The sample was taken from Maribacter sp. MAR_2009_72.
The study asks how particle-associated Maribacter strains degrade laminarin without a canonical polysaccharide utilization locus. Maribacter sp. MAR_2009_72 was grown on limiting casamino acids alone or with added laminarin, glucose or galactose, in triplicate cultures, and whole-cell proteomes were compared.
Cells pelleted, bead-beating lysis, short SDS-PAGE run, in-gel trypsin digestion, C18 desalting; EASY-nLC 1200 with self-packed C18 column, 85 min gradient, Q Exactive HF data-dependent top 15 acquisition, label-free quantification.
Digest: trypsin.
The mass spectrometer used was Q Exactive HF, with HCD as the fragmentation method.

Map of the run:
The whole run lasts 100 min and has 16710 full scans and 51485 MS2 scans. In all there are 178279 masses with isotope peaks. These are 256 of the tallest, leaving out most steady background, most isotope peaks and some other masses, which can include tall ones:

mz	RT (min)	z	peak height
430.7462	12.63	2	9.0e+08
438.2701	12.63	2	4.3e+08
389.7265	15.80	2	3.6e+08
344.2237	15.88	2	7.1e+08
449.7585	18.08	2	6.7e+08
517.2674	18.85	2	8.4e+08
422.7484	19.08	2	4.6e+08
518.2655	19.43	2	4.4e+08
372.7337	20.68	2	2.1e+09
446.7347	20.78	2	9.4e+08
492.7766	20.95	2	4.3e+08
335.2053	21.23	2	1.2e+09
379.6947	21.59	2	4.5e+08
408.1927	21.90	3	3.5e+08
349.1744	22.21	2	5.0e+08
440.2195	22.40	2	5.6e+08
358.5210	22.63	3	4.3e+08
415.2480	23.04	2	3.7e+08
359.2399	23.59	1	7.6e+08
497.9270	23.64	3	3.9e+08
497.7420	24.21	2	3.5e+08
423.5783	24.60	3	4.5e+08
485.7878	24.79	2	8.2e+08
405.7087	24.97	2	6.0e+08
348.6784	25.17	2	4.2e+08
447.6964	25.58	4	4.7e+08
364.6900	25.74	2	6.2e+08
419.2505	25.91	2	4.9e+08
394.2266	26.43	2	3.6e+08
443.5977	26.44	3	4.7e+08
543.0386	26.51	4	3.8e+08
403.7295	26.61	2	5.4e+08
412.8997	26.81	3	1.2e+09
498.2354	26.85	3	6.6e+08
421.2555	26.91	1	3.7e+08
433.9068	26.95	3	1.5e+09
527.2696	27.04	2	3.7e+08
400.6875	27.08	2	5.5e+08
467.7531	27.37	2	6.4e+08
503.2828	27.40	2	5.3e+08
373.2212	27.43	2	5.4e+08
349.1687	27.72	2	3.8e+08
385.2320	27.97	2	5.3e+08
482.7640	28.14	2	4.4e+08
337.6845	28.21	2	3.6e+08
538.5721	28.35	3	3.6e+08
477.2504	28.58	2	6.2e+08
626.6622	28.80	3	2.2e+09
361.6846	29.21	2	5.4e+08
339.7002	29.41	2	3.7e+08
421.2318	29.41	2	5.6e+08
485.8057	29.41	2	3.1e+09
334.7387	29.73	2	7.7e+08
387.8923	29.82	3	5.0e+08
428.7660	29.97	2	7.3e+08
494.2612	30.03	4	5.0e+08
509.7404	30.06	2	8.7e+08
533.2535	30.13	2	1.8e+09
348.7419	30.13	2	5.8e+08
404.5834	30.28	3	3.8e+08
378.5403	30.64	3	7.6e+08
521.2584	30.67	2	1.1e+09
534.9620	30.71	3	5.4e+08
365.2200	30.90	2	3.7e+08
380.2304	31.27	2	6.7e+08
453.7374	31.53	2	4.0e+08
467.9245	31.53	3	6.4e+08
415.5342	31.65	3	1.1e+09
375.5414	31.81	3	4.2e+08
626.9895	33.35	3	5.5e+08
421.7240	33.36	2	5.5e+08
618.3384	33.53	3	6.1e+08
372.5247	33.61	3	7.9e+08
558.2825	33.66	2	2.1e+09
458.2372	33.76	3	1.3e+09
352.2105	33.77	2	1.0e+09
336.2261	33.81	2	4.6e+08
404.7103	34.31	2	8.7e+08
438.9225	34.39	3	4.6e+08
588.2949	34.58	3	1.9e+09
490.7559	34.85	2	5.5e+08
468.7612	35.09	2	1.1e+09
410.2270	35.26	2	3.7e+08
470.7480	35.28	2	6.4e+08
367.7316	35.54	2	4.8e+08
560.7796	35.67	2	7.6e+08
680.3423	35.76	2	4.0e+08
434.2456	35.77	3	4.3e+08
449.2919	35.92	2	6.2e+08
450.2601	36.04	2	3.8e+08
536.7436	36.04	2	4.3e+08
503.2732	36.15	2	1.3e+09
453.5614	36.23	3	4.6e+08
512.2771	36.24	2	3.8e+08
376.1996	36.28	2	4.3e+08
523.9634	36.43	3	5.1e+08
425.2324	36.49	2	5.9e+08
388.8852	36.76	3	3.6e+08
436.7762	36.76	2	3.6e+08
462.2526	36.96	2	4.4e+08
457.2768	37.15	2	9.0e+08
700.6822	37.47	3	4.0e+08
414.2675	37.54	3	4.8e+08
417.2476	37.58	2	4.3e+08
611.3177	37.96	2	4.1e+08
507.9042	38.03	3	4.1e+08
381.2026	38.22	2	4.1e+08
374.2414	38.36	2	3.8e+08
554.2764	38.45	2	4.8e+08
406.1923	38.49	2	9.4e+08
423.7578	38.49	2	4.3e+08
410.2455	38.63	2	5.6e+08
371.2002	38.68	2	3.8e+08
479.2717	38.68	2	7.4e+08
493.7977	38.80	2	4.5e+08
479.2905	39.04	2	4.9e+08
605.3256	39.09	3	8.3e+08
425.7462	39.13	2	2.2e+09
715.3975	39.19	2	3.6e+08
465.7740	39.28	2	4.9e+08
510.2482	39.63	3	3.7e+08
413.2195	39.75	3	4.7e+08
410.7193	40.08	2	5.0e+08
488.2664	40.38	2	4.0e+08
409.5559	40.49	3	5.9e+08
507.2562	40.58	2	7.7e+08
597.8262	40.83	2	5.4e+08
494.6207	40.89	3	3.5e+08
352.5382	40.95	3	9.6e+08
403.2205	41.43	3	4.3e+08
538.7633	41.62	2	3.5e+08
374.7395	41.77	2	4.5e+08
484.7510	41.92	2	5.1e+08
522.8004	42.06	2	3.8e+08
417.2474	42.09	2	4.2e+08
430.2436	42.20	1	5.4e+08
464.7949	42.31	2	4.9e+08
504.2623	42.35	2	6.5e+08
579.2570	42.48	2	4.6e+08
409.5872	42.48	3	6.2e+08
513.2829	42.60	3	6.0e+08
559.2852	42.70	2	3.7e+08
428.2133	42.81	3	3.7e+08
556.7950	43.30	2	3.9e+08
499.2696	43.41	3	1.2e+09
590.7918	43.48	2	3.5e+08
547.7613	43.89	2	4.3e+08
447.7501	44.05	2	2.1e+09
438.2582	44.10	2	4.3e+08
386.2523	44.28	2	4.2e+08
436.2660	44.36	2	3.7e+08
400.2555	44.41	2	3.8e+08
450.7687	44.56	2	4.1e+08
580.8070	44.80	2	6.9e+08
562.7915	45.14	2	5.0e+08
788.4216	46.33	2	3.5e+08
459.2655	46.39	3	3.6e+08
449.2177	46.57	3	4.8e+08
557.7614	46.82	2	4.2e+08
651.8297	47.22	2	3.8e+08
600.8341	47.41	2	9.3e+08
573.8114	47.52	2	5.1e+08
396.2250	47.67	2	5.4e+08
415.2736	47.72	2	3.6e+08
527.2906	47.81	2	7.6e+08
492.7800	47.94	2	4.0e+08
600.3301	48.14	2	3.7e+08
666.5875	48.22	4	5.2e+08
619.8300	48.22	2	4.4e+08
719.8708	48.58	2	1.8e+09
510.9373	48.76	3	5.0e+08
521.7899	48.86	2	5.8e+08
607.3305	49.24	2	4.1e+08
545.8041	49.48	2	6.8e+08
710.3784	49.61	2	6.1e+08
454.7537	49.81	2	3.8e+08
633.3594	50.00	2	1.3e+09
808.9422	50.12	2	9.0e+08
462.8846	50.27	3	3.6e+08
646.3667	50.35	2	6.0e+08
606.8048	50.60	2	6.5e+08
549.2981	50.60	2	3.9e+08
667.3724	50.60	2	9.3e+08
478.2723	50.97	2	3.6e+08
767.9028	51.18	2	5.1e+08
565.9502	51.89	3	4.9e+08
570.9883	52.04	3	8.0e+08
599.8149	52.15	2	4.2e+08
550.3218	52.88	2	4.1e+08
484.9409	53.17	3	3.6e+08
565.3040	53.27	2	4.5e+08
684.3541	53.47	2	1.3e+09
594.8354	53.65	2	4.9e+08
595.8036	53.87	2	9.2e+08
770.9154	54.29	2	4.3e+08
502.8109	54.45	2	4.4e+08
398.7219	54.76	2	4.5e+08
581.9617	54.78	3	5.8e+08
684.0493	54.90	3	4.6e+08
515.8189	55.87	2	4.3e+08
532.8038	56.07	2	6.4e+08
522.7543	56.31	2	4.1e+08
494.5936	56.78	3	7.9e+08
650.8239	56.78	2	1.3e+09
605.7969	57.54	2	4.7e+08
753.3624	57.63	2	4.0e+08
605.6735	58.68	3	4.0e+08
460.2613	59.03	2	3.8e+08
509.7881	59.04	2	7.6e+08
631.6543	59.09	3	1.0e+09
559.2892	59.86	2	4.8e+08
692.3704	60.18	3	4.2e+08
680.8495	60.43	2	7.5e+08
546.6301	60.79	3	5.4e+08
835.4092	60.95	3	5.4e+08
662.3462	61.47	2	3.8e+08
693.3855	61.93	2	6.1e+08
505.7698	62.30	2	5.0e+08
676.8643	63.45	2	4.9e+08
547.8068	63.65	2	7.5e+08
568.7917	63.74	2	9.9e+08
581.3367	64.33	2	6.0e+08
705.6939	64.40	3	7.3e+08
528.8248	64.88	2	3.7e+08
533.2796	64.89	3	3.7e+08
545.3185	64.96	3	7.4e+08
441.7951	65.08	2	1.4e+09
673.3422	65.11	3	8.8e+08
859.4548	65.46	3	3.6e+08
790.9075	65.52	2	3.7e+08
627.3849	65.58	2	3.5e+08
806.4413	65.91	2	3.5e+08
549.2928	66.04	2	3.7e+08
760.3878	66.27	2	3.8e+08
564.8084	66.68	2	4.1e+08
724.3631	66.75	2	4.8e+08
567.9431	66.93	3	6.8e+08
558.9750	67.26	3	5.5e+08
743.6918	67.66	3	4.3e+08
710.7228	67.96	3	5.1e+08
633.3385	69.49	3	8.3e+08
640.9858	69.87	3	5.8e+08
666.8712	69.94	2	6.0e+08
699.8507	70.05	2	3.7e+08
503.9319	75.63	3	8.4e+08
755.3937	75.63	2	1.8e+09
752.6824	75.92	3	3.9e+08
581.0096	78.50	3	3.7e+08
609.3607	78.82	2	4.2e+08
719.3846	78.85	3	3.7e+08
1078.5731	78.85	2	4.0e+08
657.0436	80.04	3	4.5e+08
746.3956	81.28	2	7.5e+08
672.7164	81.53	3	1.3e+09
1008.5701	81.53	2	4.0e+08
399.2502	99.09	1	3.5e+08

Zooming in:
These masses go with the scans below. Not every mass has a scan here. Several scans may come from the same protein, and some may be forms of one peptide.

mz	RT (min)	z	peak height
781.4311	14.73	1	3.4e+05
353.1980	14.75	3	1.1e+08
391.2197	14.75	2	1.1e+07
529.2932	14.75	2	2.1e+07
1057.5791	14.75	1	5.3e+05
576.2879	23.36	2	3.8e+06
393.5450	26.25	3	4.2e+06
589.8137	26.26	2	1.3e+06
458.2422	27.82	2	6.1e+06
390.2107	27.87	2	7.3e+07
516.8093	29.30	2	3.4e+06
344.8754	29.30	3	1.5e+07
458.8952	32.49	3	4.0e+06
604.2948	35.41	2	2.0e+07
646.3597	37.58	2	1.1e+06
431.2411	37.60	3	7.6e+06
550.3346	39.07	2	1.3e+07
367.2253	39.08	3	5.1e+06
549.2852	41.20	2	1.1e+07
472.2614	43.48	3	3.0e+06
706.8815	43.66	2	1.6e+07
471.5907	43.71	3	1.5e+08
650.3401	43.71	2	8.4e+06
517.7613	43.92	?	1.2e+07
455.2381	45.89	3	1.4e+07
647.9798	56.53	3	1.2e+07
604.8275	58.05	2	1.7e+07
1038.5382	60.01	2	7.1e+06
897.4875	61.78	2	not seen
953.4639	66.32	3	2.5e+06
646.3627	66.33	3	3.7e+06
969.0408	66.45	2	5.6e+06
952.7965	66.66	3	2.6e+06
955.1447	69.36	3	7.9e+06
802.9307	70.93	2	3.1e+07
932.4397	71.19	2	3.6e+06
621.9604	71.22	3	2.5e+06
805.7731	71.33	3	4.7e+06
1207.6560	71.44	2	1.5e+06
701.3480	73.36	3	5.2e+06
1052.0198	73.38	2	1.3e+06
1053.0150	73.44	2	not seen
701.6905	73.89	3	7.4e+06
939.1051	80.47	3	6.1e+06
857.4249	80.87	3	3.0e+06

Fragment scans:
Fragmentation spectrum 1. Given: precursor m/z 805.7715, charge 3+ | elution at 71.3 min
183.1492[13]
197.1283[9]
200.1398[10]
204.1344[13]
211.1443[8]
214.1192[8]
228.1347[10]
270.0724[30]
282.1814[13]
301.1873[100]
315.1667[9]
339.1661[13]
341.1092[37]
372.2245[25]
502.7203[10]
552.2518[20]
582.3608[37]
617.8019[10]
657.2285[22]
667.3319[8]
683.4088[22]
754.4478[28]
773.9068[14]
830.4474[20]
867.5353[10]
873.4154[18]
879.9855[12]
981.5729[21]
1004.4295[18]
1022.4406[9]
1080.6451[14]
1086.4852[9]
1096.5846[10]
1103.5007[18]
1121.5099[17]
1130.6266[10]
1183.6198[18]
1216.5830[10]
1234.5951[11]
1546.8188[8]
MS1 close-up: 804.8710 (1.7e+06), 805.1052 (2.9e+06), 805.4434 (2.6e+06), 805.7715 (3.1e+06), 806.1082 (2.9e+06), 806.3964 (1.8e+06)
Plausible peptides:
1. QLNYSEEGTVLVVNLATPIAPGK at M+2 (99%)
Fragment assignments: int. PI-CO 183.1492; int. LN-CO 200.1398; y2 204.1344; int. PI 211.1443; int. VN 214.1192; int. LN 228.1347; int. PIA 282.1814; y3 301.1873; b3-NH3 339.1661; y4 372.2245; y6 582.3608; y7 683.4088; y8 754.4478; y9 867.5353; y10 981.5729; b9-H2O 1004.4295; b9 1022.4406; y11 1080.6451; b10-H2O 1103.5007; b10 1121.5099; b11-H2O 1216.5830; b11 1234.5951

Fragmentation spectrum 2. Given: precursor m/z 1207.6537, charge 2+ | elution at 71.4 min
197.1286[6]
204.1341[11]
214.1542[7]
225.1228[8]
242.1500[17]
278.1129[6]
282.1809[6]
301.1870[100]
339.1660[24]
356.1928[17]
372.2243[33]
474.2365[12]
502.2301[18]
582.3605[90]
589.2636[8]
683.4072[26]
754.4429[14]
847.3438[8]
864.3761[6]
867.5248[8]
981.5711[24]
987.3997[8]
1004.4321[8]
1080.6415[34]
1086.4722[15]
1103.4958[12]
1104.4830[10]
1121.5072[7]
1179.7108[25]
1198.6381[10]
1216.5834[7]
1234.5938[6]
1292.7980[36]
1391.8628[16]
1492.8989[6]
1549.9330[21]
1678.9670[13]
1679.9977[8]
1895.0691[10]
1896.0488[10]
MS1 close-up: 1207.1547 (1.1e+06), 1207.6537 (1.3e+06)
Plausible peptides:
1. QLNYSEEGTVLVVNLATPIAPGK at M+1 (99%)
Fragment assignments: y2 204.1341; a2 214.1542; b2-NH3 225.1228; b2 242.1500; int. NY 278.1129; int. PIA 282.1809; y3 301.1870; b3-NH3 339.1660; b3 356.1928; y4 372.2243; b4-NH3 502.2301; y6 582.3605; b5-NH3 589.2636; y7 683.4072; y8 754.4429; b7-NH3 847.3438; b7 864.3761; y9 867.5248; y10 981.5711; b9-H2O 1004.4321; y11 1080.6415; b10-H2O 1103.4958; b10-NH3 1104.4830; b10 1121.5072; y12 1179.7108; parent-NH3^2 1198.6381; b11-H2O 1216.5834; b11 1234.5938; y13 1292.7980; y14 1391.8628; y15 1492.8989; y16 1549.9330; y17 1678.9670

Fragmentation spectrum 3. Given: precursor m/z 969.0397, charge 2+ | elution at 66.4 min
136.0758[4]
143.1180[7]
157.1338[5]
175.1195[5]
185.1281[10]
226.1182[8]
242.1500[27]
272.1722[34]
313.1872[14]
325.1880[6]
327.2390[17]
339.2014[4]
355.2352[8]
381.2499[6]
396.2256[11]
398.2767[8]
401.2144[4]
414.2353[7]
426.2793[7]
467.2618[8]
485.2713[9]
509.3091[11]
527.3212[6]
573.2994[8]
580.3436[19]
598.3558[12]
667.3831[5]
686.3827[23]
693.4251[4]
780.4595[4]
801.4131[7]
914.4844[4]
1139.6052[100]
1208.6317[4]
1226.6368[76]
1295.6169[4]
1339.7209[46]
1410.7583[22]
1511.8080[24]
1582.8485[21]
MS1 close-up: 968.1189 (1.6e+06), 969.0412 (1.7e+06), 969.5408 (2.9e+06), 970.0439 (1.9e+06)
Plausible peptides:
1. ALGIATALSPQIDLATEPR (99%)
Fragment assignments: a2 157.1338; y1 175.1195; b2 185.1281; int. PQ 226.1182; b3 242.1500; y2 272.1722; a4 327.2390; int. PQI 339.2014; b4 355.2352; y3 401.2144; b6-H2O 509.3091; b6 527.3212; y5 573.2994; b7-H2O 580.3436; b7 598.3558; y6 686.3827; b8-H2O 693.4251; b9-H2O 780.4595; y7 801.4131; y10 1139.6052; y11-H2O 1208.6317; y11 1226.6368; y12 1339.7209; y13 1410.7583; y14 1511.8080; y15 1582.8485

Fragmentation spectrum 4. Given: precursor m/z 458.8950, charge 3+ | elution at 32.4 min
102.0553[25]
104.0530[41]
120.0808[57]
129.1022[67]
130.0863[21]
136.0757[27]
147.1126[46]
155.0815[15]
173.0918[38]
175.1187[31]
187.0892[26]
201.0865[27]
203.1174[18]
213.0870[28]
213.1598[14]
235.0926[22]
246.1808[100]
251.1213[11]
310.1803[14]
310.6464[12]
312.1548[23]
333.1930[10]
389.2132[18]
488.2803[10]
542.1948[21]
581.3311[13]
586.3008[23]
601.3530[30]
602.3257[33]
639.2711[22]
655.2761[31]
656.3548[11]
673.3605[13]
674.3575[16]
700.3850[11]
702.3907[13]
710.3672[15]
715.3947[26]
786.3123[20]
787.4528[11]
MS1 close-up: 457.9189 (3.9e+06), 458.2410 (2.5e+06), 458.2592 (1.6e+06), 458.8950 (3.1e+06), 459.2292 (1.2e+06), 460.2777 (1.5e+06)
Plausible peptides:
1. MKGNSFEASLYK (85%)
Fragment assignments: imm E 102.0553; imm M 104.0530; imm F 120.0808; y1-H2O 129.1022; y1-NH3 130.0863; imm Y 136.0757; y1 147.1126; y2 310.1803; y5 581.3311; y6 710.3672

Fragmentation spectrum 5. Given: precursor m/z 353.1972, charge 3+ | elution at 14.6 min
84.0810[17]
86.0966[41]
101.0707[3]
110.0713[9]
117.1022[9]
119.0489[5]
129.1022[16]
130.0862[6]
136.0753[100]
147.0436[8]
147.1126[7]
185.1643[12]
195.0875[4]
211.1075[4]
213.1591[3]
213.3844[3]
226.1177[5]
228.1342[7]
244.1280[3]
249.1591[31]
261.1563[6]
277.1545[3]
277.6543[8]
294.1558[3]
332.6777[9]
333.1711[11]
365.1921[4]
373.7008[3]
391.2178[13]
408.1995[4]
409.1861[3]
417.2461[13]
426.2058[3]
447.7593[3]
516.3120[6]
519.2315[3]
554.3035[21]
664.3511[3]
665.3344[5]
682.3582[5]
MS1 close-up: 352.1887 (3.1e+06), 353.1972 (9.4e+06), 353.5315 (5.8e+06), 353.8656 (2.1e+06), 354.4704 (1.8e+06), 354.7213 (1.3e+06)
Plausible peptides:
1. YIVQHGVNK (99%)
Protein: sulfate adenylyltransferase (SAMN05192545_0298, A0ABY0U0B8, Maribacter dokdonensis)
Fragment assignments: imm K-NH3 84.0810; imm L/I 86.0966; imm Q 101.0707; imm H 110.0713; y1-H2O 129.1022; y1-NH3 130.0862; imm Y 136.0753; y1 147.1126; int. IV-CO 185.1643; int. HG 195.0875; int. IV 213.1591; int. VQ 228.1342; y2-NH3 244.1280; a2 249.1591; y2 261.1563; b2 277.1545; y5^2 277.6543; int. HGV 294.1558; y6-NH3^2 333.1711; int. VQH 365.1921; y7^2 391.2178; int. HGVN 408.1995; y4 417.2461; y8^2 447.7593; y5 554.3035; y6-NH3 665.3344; y6 682.3582

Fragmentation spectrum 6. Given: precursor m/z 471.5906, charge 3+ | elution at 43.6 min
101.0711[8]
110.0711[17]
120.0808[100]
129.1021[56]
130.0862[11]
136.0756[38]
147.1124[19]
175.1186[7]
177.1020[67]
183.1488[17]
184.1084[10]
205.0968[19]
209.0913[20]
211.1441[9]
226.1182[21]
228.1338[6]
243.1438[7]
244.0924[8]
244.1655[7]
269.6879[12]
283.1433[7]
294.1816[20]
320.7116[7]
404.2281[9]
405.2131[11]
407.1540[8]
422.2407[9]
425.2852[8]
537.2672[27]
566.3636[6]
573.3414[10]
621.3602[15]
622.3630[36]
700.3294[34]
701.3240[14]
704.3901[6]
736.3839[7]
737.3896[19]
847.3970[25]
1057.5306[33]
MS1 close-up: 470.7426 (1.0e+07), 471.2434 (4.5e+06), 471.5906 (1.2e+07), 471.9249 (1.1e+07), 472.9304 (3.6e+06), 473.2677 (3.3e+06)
Plausible peptides:
1. LNKPIFYDQFK (99%)
Protein: sulfate adenylyltransferase (SAMN05192545_0298, A0ABY0U0B8, Maribacter dokdonensis)
Fragment assignments: imm Q 101.0711; imm F 120.0808; y1-H2O 129.1021; y1-NH3 130.0862; imm Y 136.0756; y1 147.1124; int. PI-CO 183.1488; int. PI 211.1441; b2 228.1338; int. NK 243.1438; int. DQ 244.0924; y2 294.1816; y3-H2O 404.2281; y3-NH3 405.2131; int. YDQ 407.1540; y3 422.2407; y4 537.2672; b5 566.3636; y5 700.3294; y6 847.3970; y8 1057.5306

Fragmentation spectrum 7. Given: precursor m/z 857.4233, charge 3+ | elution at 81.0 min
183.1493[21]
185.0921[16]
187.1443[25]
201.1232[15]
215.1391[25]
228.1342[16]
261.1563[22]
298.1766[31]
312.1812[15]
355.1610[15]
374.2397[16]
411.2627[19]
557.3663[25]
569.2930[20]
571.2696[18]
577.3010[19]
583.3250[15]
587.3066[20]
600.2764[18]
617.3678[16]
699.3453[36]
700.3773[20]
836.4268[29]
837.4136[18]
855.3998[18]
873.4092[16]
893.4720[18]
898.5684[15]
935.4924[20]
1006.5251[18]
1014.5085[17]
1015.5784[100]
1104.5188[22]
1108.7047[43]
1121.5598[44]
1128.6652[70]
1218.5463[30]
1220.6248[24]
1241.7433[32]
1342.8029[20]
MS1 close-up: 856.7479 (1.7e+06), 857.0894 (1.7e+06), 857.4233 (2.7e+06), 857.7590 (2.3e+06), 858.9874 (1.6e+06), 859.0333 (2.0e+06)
Plausible peptides:
1. HVYEAVSSFESLVDAVNNFSNLK at M+1 (90%)
Fragment assignments: y3 374.2397; b5 600.2764; b6 699.3453; y7 836.4268; b8-H2O 855.3998; b8 873.4092; y8 935.4924; y9 1006.5251; y10 1121.5598; b11-H2O 1218.5463; y11 1220.6248

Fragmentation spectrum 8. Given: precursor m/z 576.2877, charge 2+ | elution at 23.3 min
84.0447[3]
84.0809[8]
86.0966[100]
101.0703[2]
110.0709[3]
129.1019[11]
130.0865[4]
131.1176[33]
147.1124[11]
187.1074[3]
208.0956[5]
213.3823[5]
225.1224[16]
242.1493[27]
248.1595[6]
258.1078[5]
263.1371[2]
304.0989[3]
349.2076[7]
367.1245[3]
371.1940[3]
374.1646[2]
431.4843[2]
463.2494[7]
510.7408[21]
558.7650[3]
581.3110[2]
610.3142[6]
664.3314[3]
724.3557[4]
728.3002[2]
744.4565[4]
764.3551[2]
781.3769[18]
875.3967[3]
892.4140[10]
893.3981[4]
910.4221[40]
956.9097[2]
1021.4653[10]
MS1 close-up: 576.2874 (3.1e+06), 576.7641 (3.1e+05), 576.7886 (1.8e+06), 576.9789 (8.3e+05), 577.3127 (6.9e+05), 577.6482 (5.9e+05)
Plausible peptides:
1. IQEGNFNTTK (99%)
Fragment assignments: imm E-H2O 84.0447; imm K-NH3 84.0809; imm L/I 86.0966; imm Q 101.0703; y1-H2O 129.1019; y1-NH3 130.0865; y1 147.1124; b2-NH3 225.1224; b2 242.1493; y2 248.1595; int. QE 258.1078; y3 349.2076; b3 371.1940; y4 463.2494; y9-H2O^2 510.7408; y5 610.3142; y6 724.3557; y7-NH3 764.3551; y7 781.3769; y8-H2O 892.4140; y8-NH3 893.3981; y8 910.4221; y9-NH3 1021.4653

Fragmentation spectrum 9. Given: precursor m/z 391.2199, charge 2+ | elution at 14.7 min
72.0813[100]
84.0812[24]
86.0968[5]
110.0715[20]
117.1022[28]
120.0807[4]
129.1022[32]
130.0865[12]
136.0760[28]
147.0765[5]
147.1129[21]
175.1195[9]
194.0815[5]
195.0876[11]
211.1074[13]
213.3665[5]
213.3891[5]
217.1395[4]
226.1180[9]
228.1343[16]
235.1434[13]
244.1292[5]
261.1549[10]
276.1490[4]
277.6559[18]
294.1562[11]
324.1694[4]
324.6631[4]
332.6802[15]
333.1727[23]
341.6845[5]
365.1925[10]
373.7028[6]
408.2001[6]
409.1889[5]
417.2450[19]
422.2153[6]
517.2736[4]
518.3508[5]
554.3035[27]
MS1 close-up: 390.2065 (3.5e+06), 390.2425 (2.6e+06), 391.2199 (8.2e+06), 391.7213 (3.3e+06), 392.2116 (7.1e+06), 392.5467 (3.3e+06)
Against scan 5, this peptide measures about 276.14 Da lighter. The two peak together, so the shorter may have broken off the longer in the ion source. The peaks in common include scan 5's y1, y2, y4, y5 and y5^2.
Plausible peptides:
1. VQHGVNK (99%)
Protein: sulfate adenylyltransferase (SAMN05192545_0298, A0ABY0U0B8, Maribacter dokdonensis)
Fragment assignments: imm V 72.0813; imm K-NH3 84.0812; imm H 110.0715; y1-H2O 129.1022; y1-NH3 130.0865; y1 147.1129; int. HG 195.0876; b2-NH3 211.1074; b2 228.1343; y2-NH3 244.1292; y2 261.1549; y5^2 277.6559; int. HGV 294.1562; y6-NH3^2 333.1727; y6^2 341.6845; b3 365.1925; int. HGVN 408.2001; y4 417.2450; b4 422.2153; y5 554.3035

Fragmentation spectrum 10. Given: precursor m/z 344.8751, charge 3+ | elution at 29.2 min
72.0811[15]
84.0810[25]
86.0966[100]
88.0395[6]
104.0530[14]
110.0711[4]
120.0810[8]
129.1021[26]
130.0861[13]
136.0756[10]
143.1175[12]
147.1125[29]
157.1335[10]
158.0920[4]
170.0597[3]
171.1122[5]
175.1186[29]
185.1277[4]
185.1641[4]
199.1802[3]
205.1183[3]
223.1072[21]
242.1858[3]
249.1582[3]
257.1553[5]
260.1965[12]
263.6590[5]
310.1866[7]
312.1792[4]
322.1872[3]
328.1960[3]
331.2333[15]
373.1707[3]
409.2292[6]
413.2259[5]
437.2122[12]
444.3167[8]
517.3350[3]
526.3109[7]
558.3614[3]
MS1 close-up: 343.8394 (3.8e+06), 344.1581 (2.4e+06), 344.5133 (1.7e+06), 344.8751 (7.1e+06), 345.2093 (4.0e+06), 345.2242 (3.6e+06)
Plausible peptides:
1. IKSEMLAIK (99%)
Fragment assignments: imm K-NH3 84.0810; imm L/I 86.0966; imm M 104.0530; y1-H2O 129.1021; y1-NH3 130.0861; y1 147.1125; int. LA-CO 157.1335; int. LA 185.1277; b2 242.1858; y2 260.1965; y3 331.2333; y4 444.3167

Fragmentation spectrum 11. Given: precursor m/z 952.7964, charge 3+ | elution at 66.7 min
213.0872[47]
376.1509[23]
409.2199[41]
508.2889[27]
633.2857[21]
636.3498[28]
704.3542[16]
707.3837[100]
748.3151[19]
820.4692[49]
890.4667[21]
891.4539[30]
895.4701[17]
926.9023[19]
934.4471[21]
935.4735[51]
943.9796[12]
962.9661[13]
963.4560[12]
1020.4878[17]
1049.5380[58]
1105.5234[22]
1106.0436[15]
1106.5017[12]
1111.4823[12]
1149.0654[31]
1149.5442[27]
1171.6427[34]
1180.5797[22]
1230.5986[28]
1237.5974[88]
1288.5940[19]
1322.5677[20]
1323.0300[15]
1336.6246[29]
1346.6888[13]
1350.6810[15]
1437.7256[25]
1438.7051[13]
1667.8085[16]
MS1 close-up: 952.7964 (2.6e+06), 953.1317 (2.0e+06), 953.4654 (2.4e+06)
Plausible peptides:
1. IAPDYSGIDEKTESLGMNDIAQVSFR (99%)
Protein: sulfate adenylyltransferase (SAMN05192545_0298, A0ABY0U0B8, Maribacter dokdonensis)
Fragment assignments: int. PD 213.0872; int. PDY 376.1509; y3 409.2199; y4 508.2889; int. PDYSGI 633.2857; y5 636.3498; y6 707.3837; y7 820.4692; y17^2 962.9661; y18^2 1020.4878; y9 1049.5380; y20^2 1105.5234; y21^2 1149.0654; y10 1180.5797; y22^2 1230.5986; y11 1237.5974; y24^2 1336.6246; y12 1350.6810; y13 1437.7256; y15 1667.8085

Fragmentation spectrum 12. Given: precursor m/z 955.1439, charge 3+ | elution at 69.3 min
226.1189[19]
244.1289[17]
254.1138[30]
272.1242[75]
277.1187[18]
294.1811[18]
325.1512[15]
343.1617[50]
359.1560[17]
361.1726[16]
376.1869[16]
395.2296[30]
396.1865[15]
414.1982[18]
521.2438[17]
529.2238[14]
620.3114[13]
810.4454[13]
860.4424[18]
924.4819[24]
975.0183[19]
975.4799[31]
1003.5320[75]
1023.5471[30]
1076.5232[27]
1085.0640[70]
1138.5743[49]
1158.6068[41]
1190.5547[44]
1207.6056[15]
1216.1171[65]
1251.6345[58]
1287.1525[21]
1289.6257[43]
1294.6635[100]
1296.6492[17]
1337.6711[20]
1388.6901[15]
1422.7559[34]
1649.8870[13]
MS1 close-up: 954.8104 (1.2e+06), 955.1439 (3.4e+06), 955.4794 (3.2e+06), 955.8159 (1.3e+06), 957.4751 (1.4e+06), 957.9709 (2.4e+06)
Plausible peptides:
1. STTAADFYGGLENLKGVDVNTNSLTFK at M+1 (99%)
Fragment assignments: int. TAA-H2O 226.1189; int. TAA 244.1289; b3-H2O 272.1242; y2 294.1811; b4-H2O 343.1617; int. TAAD 359.1560; b4 361.1726; y3 395.2296; b5-H2O 414.1982; b6-H2O 529.2238; y8 924.4819; y18^2 975.0183; y19^2 1003.5320; y9 1023.5471; y20^2 1085.0640; y10 1138.5743; y21^2 1158.6068; y22-NH3^2 1207.6056; y22^2 1216.1171; y23^2 1251.6345; y24^2 1287.1525; y12 1294.6635; y25^2 1337.6711; y13 1422.7559; y15 1649.8870

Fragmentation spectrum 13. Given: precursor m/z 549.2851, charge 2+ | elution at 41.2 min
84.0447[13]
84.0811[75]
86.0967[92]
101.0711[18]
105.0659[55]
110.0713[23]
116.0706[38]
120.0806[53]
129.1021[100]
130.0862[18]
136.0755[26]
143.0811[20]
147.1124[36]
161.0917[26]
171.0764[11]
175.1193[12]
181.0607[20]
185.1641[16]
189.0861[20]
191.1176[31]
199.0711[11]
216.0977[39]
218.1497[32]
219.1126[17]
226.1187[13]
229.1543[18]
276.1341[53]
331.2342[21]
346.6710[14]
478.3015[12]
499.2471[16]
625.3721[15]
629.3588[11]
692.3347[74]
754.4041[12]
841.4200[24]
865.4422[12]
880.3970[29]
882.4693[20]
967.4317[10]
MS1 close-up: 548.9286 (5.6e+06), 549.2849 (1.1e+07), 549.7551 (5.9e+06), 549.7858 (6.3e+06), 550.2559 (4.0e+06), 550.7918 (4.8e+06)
Plausible peptides:
1. SQQEFFIAK (99%)
Fragment assignments: imm E-H2O 84.0447; imm K-NH3 84.0811; imm L/I 86.0967; imm Q 101.0711; imm F 120.0806; y1-H2O 129.1021; y1-NH3 130.0862; y1 147.1124; b2-NH3 199.0711; b2 216.0977; y2 218.1497; y3 331.2342; y4 478.3015; y5 625.3721; y7-NH3 865.4422; y7 882.4693

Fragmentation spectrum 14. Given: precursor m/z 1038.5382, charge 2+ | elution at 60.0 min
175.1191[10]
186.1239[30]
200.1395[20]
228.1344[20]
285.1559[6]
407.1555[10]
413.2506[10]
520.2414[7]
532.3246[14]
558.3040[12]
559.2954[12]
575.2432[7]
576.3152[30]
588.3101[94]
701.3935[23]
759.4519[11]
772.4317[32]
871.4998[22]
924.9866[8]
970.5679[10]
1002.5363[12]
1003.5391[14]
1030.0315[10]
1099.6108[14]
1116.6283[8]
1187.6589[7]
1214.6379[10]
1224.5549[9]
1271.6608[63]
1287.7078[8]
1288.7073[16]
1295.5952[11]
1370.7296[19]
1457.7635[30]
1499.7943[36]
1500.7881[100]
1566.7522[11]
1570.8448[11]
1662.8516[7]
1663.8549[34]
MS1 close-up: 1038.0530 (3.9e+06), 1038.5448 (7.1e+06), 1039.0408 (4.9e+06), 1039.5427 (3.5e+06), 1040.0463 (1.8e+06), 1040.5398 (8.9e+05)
Plausible peptides:
1. VYGGELSVGDEVVALPSQTR (99%)
Protein: sulfate adenylyltransferase (SAMN05192545_0298, A0ABY0U0B8, Maribacter dokdonensis)
Fragment assignments: y1 175.1191; int. YGGE 407.1555; y5 588.3101; y6 701.3935; y7 772.4317; y8 871.4998; y9 970.5679; y10 1099.6108; y11 1214.6379; y12 1271.6608; y13 1370.7296; y14 1457.7635; y15 1570.8448

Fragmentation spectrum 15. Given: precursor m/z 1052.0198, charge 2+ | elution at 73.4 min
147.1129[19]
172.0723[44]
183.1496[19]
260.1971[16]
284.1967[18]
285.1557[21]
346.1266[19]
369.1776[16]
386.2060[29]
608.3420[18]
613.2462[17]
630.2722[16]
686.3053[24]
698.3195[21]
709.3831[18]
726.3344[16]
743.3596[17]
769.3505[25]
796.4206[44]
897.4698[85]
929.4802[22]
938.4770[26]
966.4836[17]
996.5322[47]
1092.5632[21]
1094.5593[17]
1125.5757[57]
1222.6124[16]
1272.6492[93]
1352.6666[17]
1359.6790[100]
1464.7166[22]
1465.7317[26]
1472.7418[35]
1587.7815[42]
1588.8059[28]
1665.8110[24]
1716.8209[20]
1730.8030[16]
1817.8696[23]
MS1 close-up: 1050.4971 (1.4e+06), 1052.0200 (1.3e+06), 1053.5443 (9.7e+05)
Plausible peptides:
1. GNITEDLSFEVTSTNSFLK at M+1 (99%)
Fragment assignments: y1 147.1129; b2 172.0723; y2 260.1971; b3 285.1557; int. TED 346.1266; b4-NH3 369.1776; b4 386.2060; y5 608.3420; b6-NH3 613.2462; b6 630.2722; y6 709.3831; b7-NH3 726.3344; b7 743.3596; y7 796.4206; y8 897.4698; y9 996.5322; y10 1125.5757; y11 1272.6492; y12 1359.6790; y13 1472.7418; y14 1587.7815; y15 1716.8209; y16 1817.8696

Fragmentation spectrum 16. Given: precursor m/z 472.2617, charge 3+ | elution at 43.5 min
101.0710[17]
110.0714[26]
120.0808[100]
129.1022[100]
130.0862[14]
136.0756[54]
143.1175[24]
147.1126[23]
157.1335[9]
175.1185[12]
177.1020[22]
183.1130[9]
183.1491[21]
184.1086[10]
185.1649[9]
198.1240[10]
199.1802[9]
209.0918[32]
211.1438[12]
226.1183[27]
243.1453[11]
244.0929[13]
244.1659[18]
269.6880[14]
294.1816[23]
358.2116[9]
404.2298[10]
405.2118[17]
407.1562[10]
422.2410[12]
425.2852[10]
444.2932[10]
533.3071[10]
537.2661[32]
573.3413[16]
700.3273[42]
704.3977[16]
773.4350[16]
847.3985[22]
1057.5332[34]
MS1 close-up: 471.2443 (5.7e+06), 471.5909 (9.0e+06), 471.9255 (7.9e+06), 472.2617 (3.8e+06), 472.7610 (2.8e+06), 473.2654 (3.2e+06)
Plausible peptides:
1. LNKPIFYDQFK at M+2 (98%)
Protein: sulfate adenylyltransferase (SAMN05192545_0298, A0ABY0U0B8, Maribacter dokdonensis)
Fragment assignments: imm Q 101.0710; imm F 120.0808; y1-H2O 129.1022; y1-NH3 130.0862; imm Y 136.0756; y1 147.1126; int. PI-CO 183.1491; int. PI 211.1438; int. NK 243.1453; int. DQ 244.0929; y2 294.1816; int. PIF 358.2116; y3-H2O 404.2298; y3-NH3 405.2118; int. YDQ 407.1562; y3 422.2410; y4 537.2661; y5 700.3273; y6 847.3985; y8 1057.5332

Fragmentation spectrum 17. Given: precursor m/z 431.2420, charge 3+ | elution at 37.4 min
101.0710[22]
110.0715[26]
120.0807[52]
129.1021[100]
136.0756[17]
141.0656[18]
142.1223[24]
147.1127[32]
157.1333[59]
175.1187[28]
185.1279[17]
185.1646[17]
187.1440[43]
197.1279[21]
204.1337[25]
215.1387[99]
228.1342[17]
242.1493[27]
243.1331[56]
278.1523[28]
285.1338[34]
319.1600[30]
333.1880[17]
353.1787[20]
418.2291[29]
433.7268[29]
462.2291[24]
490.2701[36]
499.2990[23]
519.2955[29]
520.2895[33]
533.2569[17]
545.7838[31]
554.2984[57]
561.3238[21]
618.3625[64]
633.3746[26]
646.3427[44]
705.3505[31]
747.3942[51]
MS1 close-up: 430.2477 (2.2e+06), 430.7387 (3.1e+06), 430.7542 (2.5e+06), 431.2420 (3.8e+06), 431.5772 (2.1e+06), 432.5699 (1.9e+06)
Plausible peptides:
1. AIQLFTEASRR (90%)
Fragment assignments: imm Q 101.0710; imm F 120.0807; a2 157.1333; y1 175.1187; b2 185.1279; y7^2 433.7268; y8^2 490.2701; y9-NH3^2 545.7838; y9^2 554.2984

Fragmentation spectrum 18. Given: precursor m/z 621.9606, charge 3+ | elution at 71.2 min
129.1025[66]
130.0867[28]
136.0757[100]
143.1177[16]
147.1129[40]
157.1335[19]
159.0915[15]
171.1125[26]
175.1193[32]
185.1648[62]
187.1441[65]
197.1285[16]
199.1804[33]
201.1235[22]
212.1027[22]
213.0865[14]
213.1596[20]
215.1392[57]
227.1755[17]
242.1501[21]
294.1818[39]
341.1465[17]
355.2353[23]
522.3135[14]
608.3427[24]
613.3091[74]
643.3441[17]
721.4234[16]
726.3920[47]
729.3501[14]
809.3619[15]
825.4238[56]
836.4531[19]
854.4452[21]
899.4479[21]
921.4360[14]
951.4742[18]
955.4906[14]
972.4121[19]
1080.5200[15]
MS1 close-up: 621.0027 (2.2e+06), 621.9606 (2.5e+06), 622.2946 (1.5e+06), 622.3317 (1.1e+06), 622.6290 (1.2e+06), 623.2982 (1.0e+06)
Plausible peptides:
1. TLYDYQEDDLNSIFK (99%)
Fragment assignments: y1-H2O 129.1025; y1-NH3 130.0867; imm Y 136.0757; y1 147.1129; a2 187.1441; b2-H2O 197.1285; b2 215.1392; y2 294.1818; y5 608.3427; y6 721.4234; y7 836.4531; y8 951.4742; y9 1080.5200

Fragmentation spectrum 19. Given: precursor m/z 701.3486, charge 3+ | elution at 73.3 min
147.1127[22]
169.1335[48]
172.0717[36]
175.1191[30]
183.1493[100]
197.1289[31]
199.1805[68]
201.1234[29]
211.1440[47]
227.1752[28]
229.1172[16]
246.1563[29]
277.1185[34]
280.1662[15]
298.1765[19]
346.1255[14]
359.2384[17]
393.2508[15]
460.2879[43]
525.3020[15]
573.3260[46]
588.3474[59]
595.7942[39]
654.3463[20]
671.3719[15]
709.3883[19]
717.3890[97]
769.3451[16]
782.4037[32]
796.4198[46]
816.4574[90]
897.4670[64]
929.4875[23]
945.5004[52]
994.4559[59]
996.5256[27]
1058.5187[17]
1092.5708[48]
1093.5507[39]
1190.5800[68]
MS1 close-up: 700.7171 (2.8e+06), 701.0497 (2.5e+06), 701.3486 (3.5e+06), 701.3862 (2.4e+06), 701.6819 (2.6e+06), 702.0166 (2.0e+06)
Plausible peptides:
1. GNITEDLSFEVTSTNSFLK (90%)
Fragment assignments: y1 147.1127; b2 172.0717; y6 709.3883; y7 796.4198; y8 897.4670
Probable co-eluting peptide: LLPLSLNEQFEVEQTIAR, 3+, precursor 700.71. Ions: y1 175.1191; b2 227.1752; y2 246.1563; y3 359.2384; y4 460.2879; y5 588.3474; y6 717.3890; y7 816.4574; y8 945.5004; y9 1092.5708

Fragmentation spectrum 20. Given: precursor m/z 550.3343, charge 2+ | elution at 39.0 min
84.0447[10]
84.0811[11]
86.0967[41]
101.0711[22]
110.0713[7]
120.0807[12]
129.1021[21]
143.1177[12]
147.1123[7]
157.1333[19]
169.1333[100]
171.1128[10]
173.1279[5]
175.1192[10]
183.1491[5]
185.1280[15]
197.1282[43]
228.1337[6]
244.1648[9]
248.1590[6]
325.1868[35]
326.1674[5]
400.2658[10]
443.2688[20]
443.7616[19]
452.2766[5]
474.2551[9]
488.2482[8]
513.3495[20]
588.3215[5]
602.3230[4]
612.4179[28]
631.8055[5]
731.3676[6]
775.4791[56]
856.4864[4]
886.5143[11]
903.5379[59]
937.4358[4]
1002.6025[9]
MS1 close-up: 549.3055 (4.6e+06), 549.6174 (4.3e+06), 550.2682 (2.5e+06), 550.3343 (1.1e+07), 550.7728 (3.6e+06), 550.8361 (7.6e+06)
Plausible peptides:
1. PVQYVIRPK (99%)
Protein: sulfate adenylyltransferase (SAMN05192545_0298, A0ABY0U0B8, Maribacter dokdonensis)
Fragment assignments: imm Q-NH3 84.0447; imm K-NH3 84.0811; imm L/I 86.0967; imm Q 101.0711; y1-H2O 129.1021; y1 147.1123; a2 169.1333; b2 197.1282; int. VQ 228.1337; y2 244.1648; b3 325.1868; y3 400.2658; y7-NH3^2 443.7616; y7^2 452.2766; b4 488.2482; y4 513.3495; y5 612.4179; y6 775.4791; y7-NH3 886.5143; y7 903.5379; y8 1002.6025

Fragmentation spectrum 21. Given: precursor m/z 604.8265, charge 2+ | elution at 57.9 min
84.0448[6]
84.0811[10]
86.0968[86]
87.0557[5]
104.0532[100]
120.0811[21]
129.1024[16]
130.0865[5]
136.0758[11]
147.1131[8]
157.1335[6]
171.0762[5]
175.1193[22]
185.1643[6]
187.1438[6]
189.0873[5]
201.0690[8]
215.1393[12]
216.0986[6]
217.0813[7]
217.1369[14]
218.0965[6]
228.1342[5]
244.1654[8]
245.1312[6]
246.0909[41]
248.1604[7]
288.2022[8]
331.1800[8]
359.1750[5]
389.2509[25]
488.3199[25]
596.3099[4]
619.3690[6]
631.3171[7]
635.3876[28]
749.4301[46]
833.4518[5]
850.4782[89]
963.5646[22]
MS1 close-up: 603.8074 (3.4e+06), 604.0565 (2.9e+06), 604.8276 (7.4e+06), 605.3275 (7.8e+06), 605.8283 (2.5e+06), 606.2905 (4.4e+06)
Plausible peptides:
1. TNGSFILIDTK (60%)
Protein: sulfate adenylyltransferase (SAMN05192545_0298, A0ABY0U0B8, Maribacter dokdonensis), if the peptide is right
Fragment assignments: imm K-NH3 84.0811; imm L/I 86.0968; imm N 87.0557; imm F 120.0811; y1-H2O 129.1024; y1-NH3 130.0865; y1 147.1131; b2 216.0986; y2 248.1604; parent-NH3^2 596.3099

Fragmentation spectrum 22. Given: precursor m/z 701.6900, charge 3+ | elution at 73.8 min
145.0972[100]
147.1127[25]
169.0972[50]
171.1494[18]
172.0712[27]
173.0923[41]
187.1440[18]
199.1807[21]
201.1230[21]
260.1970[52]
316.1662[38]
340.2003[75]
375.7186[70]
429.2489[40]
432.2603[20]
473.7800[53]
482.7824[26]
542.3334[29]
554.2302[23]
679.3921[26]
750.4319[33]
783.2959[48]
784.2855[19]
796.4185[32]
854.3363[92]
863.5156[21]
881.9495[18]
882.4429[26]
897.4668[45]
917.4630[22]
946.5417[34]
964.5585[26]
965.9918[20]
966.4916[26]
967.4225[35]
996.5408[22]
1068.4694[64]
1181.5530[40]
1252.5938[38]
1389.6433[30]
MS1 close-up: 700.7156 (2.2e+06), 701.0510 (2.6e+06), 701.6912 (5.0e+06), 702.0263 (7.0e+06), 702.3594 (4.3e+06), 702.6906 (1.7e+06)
Plausible peptides:
1. GNITEDLSFEVTSTNSFLK at M+1 (85%)
Fragment assignments: y1 147.1127; b2 172.0712; y2 260.1970; y7 796.4185; y8 897.4668; y17^2 965.9918; y17^2 M+1 966.4916; y9 996.5408

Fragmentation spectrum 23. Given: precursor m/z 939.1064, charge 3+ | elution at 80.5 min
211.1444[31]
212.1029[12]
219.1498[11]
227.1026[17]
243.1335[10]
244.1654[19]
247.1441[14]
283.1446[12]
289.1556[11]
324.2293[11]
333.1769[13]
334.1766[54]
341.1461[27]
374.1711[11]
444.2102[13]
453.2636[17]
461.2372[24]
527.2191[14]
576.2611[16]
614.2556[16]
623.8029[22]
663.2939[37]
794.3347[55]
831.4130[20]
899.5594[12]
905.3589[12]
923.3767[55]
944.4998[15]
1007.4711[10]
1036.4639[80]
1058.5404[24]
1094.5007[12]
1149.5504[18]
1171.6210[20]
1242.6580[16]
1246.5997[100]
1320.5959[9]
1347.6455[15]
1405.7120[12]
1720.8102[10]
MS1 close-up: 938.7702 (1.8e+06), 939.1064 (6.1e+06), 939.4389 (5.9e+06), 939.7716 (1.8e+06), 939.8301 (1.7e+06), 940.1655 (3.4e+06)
Plausible peptides:
1. GLYFPNEWSPEFTPILEMSDQGEK at M+1 (99%)
Fragment assignments: int. PI 211.1444; int. PN 212.1029; int. PE 227.1026; int. LE 243.1335; int. PIL 324.2293; y3 333.1769; b3 334.1766; int. PNE 341.1461; int. PEF 374.1711; y4-NH3 444.2102; y4 461.2372; y5 576.2611; int. PNEWS 614.2556; y11^2 623.8029; y6 663.2939; y7 794.3347; y8-H2O 905.3589; y8 923.3767; b8 1007.4711; y9 1036.4639; b9 1094.5007; y10 1149.5504; y11 1246.5997; b11 1320.5959; y12 1347.6455; y15 1720.8102

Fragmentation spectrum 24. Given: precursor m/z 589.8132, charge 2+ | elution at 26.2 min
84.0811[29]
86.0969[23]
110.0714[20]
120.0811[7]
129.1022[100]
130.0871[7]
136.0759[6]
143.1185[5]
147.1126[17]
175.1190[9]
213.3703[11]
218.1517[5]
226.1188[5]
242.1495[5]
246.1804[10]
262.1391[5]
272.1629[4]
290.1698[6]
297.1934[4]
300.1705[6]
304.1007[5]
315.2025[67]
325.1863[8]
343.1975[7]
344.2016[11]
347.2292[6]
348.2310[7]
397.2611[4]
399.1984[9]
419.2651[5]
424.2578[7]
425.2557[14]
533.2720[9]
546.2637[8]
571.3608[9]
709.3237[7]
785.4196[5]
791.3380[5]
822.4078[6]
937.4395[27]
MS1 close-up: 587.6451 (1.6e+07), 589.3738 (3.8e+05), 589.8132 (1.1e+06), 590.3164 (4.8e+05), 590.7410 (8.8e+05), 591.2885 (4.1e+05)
Plausible peptides:
1. IKDIYFHDK (99%)
Protein: sulfate adenylyltransferase (SAMN05192545_0298, A0ABY0U0B8, Maribacter dokdonensis)
Fragment assignments: imm K-NH3 84.0811; imm L/I 86.0969; imm H 110.0714; imm F 120.0811; y1-H2O 129.1022; y1-NH3 130.0871; imm Y 136.0759; y1 147.1126; y2 262.1391; y3 399.1984; y8^2 533.2720; y4 546.2637; y5 709.3237; y6 822.4078; y7 937.4395

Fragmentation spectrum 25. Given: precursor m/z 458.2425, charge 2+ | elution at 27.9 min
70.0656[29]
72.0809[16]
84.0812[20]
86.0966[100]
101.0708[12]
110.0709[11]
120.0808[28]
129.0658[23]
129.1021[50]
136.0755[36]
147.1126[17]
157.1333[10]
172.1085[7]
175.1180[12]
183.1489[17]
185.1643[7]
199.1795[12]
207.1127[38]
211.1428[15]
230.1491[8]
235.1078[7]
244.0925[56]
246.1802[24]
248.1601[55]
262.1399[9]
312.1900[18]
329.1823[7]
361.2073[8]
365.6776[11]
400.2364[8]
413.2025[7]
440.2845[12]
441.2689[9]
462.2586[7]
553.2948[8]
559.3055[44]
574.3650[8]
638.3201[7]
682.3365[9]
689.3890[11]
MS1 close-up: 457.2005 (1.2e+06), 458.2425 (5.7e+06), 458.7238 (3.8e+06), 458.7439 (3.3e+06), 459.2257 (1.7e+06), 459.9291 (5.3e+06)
Plausible peptides:
1. AGDLPTVDK (99%)
Protein: sulfate adenylyltransferase (SAMN05192545_0298, A0ABY0U0B8, Maribacter dokdonensis)
Fragment assignments: imm P 70.0656; imm V 72.0809; imm K-NH3 84.0812; imm L/I 86.0966; a2 101.0708; b2 129.0658; y1-H2O 129.1021; y1 147.1126; int. LP-CO 183.1489; int. LP 211.1428; b3 244.0925; y2 262.1399; int. LPT 312.1900; y3 361.2073; int. PTVD 413.2025; y4 462.2586; y5 559.3055

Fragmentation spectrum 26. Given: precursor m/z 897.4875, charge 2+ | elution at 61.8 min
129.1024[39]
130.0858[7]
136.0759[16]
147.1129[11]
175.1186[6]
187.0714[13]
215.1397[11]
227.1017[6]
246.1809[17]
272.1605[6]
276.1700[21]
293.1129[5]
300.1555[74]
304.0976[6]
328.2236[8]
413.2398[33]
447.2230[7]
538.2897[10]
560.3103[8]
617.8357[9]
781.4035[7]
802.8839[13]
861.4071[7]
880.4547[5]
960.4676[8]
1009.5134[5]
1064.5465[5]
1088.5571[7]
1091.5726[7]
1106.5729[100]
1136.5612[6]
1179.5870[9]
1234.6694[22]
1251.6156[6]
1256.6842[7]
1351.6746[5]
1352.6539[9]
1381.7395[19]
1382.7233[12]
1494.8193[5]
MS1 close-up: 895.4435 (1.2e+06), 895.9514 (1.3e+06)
Plausible peptides:
1. DALLFKPEVGSVYEVK (99%)
Fragment assignments: y1-H2O 129.1024; y1-NH3 130.0858; imm Y 136.0759; y1 147.1129; b2 187.0714; int. PE 227.1017; y2 246.1809; a3 272.1605; int. FK 276.1700; int. YE 293.1129; b3 300.1555; b4 413.2398; y4 538.2897; b5 560.3103; y11^2 617.8357; y7 781.4035; y9 1009.5134; y10-H2O 1088.5571; y10 1106.5729; y11 1234.6694; b12 1256.6842; y12 1381.7395; y13 1494.8193

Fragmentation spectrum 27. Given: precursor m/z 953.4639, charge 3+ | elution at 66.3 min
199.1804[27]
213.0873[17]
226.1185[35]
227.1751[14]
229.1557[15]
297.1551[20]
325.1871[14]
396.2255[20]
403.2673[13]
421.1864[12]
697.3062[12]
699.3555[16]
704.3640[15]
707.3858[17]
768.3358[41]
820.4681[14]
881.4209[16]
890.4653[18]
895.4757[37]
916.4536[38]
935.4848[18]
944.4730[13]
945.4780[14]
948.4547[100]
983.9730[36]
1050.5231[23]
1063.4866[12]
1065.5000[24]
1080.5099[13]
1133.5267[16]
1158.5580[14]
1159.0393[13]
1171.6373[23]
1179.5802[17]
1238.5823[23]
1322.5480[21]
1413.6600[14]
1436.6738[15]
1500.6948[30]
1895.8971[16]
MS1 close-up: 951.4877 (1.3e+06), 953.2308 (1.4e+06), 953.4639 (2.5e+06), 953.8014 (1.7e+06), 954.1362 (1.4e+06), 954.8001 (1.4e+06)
Plausible peptides:
1. IAPDYSGIDEKTESLGMN[Deamidated]DIAQVSFR at M+1 (60%)
Protein: sulfate adenylyltransferase (SAMN05192545_0298, A0ABY0U0B8, Maribacter dokdonensis), if the peptide is right
Fragment assignments: y6 707.3858; y7 820.4681; y8 935.4848; y9 1050.5231; y11 1238.5823

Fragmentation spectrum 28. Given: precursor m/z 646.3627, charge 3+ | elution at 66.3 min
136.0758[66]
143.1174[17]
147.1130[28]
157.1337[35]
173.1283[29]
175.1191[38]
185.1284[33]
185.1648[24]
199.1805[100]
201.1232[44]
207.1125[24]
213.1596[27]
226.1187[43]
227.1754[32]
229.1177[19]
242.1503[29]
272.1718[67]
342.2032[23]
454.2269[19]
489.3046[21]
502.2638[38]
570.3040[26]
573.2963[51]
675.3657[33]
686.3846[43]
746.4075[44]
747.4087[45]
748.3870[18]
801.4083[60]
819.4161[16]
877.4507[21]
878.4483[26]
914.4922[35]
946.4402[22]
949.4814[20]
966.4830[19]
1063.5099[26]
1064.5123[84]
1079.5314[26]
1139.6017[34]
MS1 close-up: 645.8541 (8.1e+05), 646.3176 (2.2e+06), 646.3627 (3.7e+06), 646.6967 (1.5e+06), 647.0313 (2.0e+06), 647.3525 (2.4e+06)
Same neutral mass as scan 3, in a different charge state and at about the same time. The peaks in common include scan 3's b2, b3, y1, y2, y5, y6, y7 and y10.
Plausible peptides:
1. ALGIATALSPQIDLATEPR (99%)
Fragment assignments: a2 157.1337; y1 175.1191; b2 185.1284; b3 242.1503; y2 272.1718; int. IDL 342.2032; int. PQID 454.2269; y4 502.2638; y10^2 570.3040; y5 573.2963; y6 686.3846; y14-H2O^2 747.4087; y7 801.4083; y8 914.4922; y10 1139.6017

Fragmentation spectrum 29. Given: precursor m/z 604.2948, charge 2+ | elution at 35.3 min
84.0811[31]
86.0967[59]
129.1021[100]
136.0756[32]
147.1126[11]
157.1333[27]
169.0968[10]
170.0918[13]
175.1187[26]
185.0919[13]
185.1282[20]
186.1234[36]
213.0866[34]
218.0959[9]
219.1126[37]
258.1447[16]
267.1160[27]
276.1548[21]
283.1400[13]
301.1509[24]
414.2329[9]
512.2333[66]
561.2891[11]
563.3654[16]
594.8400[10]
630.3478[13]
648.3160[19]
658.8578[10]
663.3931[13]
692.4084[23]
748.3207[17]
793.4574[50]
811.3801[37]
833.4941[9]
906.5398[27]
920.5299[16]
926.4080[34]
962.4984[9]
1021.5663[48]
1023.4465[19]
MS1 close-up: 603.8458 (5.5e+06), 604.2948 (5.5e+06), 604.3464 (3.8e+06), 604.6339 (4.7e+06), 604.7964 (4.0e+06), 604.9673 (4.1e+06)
Plausible peptides:
1. IAPDYSGIDEK (99%)
Protein: sulfate adenylyltransferase (SAMN05192545_0298, A0ABY0U0B8, Maribacter dokdonensis)
Fragment assignments: imm K-NH3 84.0811; imm L/I 86.0967; y1-H2O 129.1021; imm Y 136.0756; y1 147.1126; a2 157.1333; b2 185.1282; y2-H2O 258.1447; y2 276.1548; y9^2 512.2333; y5 561.2891; y6 648.3160; y7 811.3801; y8 926.4080
Probable co-eluting peptide: GKDLTEFIKR, 2+, precursor 603.84. Ions: y1 175.1187; b2 186.1234; b3 301.1509; b4 414.2329; y4 563.3654; y5 692.4084; y6 793.4574; y7 906.5398; y8 1021.5663

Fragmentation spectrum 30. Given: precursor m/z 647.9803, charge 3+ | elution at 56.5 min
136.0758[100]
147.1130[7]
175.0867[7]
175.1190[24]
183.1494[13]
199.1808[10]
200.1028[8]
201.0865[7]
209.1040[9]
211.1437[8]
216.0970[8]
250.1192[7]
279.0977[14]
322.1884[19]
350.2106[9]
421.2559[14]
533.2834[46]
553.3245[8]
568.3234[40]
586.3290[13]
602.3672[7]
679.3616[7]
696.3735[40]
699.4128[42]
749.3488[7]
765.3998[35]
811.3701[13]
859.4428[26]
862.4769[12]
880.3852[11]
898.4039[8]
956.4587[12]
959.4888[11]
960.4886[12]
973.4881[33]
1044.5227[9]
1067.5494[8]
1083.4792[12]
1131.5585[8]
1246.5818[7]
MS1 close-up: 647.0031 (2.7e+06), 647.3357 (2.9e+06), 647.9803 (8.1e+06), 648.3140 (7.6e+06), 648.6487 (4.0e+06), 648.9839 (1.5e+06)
Plausible peptides:
1. AHGGPLYDSANYQFVFR (99%)
Fragment assignments: imm Y 136.0758; y1 175.1190; int. PL-CO 183.1494; b2 209.1040; int. PL 211.1437; int. YD 279.0977; y2 322.1884; y3 421.2559; b6 533.2834; y4 568.3234; y5-NH3 679.3616; y5 696.3735; b8 811.3701; y6 859.4428; b9-H2O 880.3852; b9 898.4039; y7-NH3 956.4587; y7 973.4881; y8 1044.5227; b11 1083.4792; y9 1131.5585; y10 1246.5818

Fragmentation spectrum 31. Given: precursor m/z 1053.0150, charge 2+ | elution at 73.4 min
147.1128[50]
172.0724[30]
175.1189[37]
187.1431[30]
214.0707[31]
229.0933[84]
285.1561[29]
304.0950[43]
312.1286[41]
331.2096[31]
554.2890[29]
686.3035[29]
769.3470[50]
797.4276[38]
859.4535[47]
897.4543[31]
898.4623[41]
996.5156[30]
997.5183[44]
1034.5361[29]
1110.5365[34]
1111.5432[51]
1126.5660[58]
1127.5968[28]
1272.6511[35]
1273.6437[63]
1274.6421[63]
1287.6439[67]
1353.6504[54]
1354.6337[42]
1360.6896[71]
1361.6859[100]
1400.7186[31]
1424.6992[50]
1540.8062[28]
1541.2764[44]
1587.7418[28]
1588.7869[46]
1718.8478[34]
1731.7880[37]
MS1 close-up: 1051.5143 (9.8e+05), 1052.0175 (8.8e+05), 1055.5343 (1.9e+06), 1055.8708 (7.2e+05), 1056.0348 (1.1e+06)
Plausible peptides:
1. GNITEDLSFEVTSTN[Deamidated]SFLK at M+2 (65%)
Fragment assignments: y1 147.1128; b2 172.0724; b3 285.1561; y8 898.4623; y9 997.5183; y10 1126.5660; y11 1273.6437; y11 M+1 1274.6421; y12 1360.6896; y12 M+1 1361.6859; y14 1588.7869

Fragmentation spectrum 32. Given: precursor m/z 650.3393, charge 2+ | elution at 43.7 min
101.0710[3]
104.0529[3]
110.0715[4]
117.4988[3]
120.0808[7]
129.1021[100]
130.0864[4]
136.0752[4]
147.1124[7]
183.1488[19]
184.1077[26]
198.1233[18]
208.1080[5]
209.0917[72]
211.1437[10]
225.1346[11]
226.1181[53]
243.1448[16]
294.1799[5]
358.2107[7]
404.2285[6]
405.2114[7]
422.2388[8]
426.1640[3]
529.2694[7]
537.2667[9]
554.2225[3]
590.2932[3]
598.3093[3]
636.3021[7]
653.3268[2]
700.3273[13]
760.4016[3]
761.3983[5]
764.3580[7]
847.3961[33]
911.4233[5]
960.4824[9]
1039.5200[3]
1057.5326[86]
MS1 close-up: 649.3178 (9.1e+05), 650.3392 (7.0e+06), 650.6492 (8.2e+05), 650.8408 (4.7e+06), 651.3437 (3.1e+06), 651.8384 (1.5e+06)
Against scan 6, the neutral mass is about 113.09 Da lighter. The two peak together, so the shorter may have broken off the longer in the ion source. The peaks in common include that scan's y1, y2, y3, y4, y5, y6 and y8.
Plausible peptides:
1. NKPIFYDQFK (99%)
Protein: sulfate adenylyltransferase (SAMN05192545_0298, A0ABY0U0B8, Maribacter dokdonensis)
Fragment assignments: imm Q 101.0710; imm F 120.0808; y1-H2O 129.1021; y1-NH3 130.0864; imm Y 136.0752; y1 147.1124; int. PI-CO 183.1488; int. PI 211.1437; b2-H2O 225.1346; b2-NH3 226.1181; b2 243.1448; y2 294.1799; int. PIF 358.2107; y3-H2O 404.2285; y3-NH3 405.2114; y3 422.2388; int. FYD 426.1640; y8^2 529.2694; y4 537.2667; int. FYDQ 554.2225; int. PIFYD 636.3021; y5 700.3273; int. PIFYDQ 764.3580; y6 847.3961; y7 960.4824; y8-H2O 1039.5200; y8 1057.5326

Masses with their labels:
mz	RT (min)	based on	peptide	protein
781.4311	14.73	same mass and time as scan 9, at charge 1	VQHGVNK	sulfate adenylyltransferase (A0ABY0U0B8)
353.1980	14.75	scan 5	YIVQHGVNK	sulfate adenylyltransferase (A0ABY0U0B8)
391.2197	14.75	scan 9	VQHGVNK	sulfate adenylyltransferase (A0ABY0U0B8)
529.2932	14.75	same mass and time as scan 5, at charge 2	YIVQHGVNK	sulfate adenylyltransferase (A0ABY0U0B8)
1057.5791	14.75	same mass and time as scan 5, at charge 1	YIVQHGVNK	sulfate adenylyltransferase (A0ABY0U0B8)
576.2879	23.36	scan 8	IQEGNFNTTK	-
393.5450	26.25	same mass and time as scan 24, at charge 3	IKDIYFHDK	sulfate adenylyltransferase (A0ABY0U0B8)
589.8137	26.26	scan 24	IKDIYFHDK	sulfate adenylyltransferase (A0ABY0U0B8)
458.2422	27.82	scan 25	AGDLPTVDK	sulfate adenylyltransferase (A0ABY0U0B8)
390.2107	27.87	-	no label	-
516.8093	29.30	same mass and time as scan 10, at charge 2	IKSEMLAIK	-
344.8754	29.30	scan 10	IKSEMLAIK	-
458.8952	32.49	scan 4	MKGNSFEASLYK	-
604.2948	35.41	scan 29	IAPDYSGIDEK	sulfate adenylyltransferase (A0ABY0U0B8)
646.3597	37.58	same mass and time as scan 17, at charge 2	AIQLFTEASRR	-
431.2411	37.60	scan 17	AIQLFTEASRR	-
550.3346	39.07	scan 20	PVQYVIRPK	sulfate adenylyltransferase (A0ABY0U0B8)
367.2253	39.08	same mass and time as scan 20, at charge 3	PVQYVIRPK	sulfate adenylyltransferase (A0ABY0U0B8)
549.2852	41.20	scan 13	SQQEFFIAK	-
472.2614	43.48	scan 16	LNKPIFYDQFK at M+2	sulfate adenylyltransferase (A0ABY0U0B8)
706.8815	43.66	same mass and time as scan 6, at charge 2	LNKPIFYDQFK	sulfate adenylyltransferase (A0ABY0U0B8)
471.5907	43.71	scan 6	LNKPIFYDQFK	sulfate adenylyltransferase (A0ABY0U0B8)
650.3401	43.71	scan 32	NKPIFYDQFK	sulfate adenylyltransferase (A0ABY0U0B8)
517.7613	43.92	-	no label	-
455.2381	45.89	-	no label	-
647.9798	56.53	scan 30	AHGGPLYDSANYQFVFR	-
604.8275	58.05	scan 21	TNGSFILIDTK (uncertain)	sulfate adenylyltransferase (A0ABY0U0B8), if the peptide is right
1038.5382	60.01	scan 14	VYGGELSVGDEVVALPSQTR	sulfate adenylyltransferase (A0ABY0U0B8)
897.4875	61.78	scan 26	DALLFKPEVGSVYEVK	-
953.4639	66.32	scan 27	IAPDYSGIDEKTESLGMN[Deamidated]DIAQVSFR at M+1 (uncertain)	sulfate adenylyltransferase (A0ABY0U0B8), if the peptide is right
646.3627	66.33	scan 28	ALGIATALSPQIDLATEPR	-
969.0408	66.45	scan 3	ALGIATALSPQIDLATEPR	-
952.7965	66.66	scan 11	IAPDYSGIDEKTESLGMNDIAQVSFR	sulfate adenylyltransferase (A0ABY0U0B8)
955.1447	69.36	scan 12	STTAADFYGGLENLKGVDVNTNSLTFK at M+1	-
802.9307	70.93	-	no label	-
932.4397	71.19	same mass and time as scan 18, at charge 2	TLYDYQEDDLNSIFK	-
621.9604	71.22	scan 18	TLYDYQEDDLNSIFK	-
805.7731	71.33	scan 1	QLNYSEEGTVLVVNLATPIAPGK at M+2	-
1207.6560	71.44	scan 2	QLNYSEEGTVLVVNLATPIAPGK at M+1	-
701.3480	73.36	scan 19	GNITEDLSFEVTSTNSFLK	-
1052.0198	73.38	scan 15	GNITEDLSFEVTSTNSFLK at M+1	-
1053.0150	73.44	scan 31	GNITEDLSFEVTSTN[Deamidated]SFLK at M+2 (uncertain)	-
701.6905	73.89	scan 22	GNITEDLSFEVTSTNSFLK at M+1	-
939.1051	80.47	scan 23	GLYFPNEWSPEFTPILEMSDQGEK at M+1	-
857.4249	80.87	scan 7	HVYEAVSSFESLVDAVNNFSNLK at M+1	-

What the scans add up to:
- Scans 5, 6, 9, 11, 14, 16, 20, 24, 25, 29 and 32: 10 peptides of sulfate adenylyltransferase (SAMN05192545_0298, A0ABY0U0B8, Maribacter dokdonensis). These scans cover residues 245-253, 267-286, 289-297, 327-335, 355-363 and 375-411 of its 436 residues. Scans 21 and 27 may belong here too.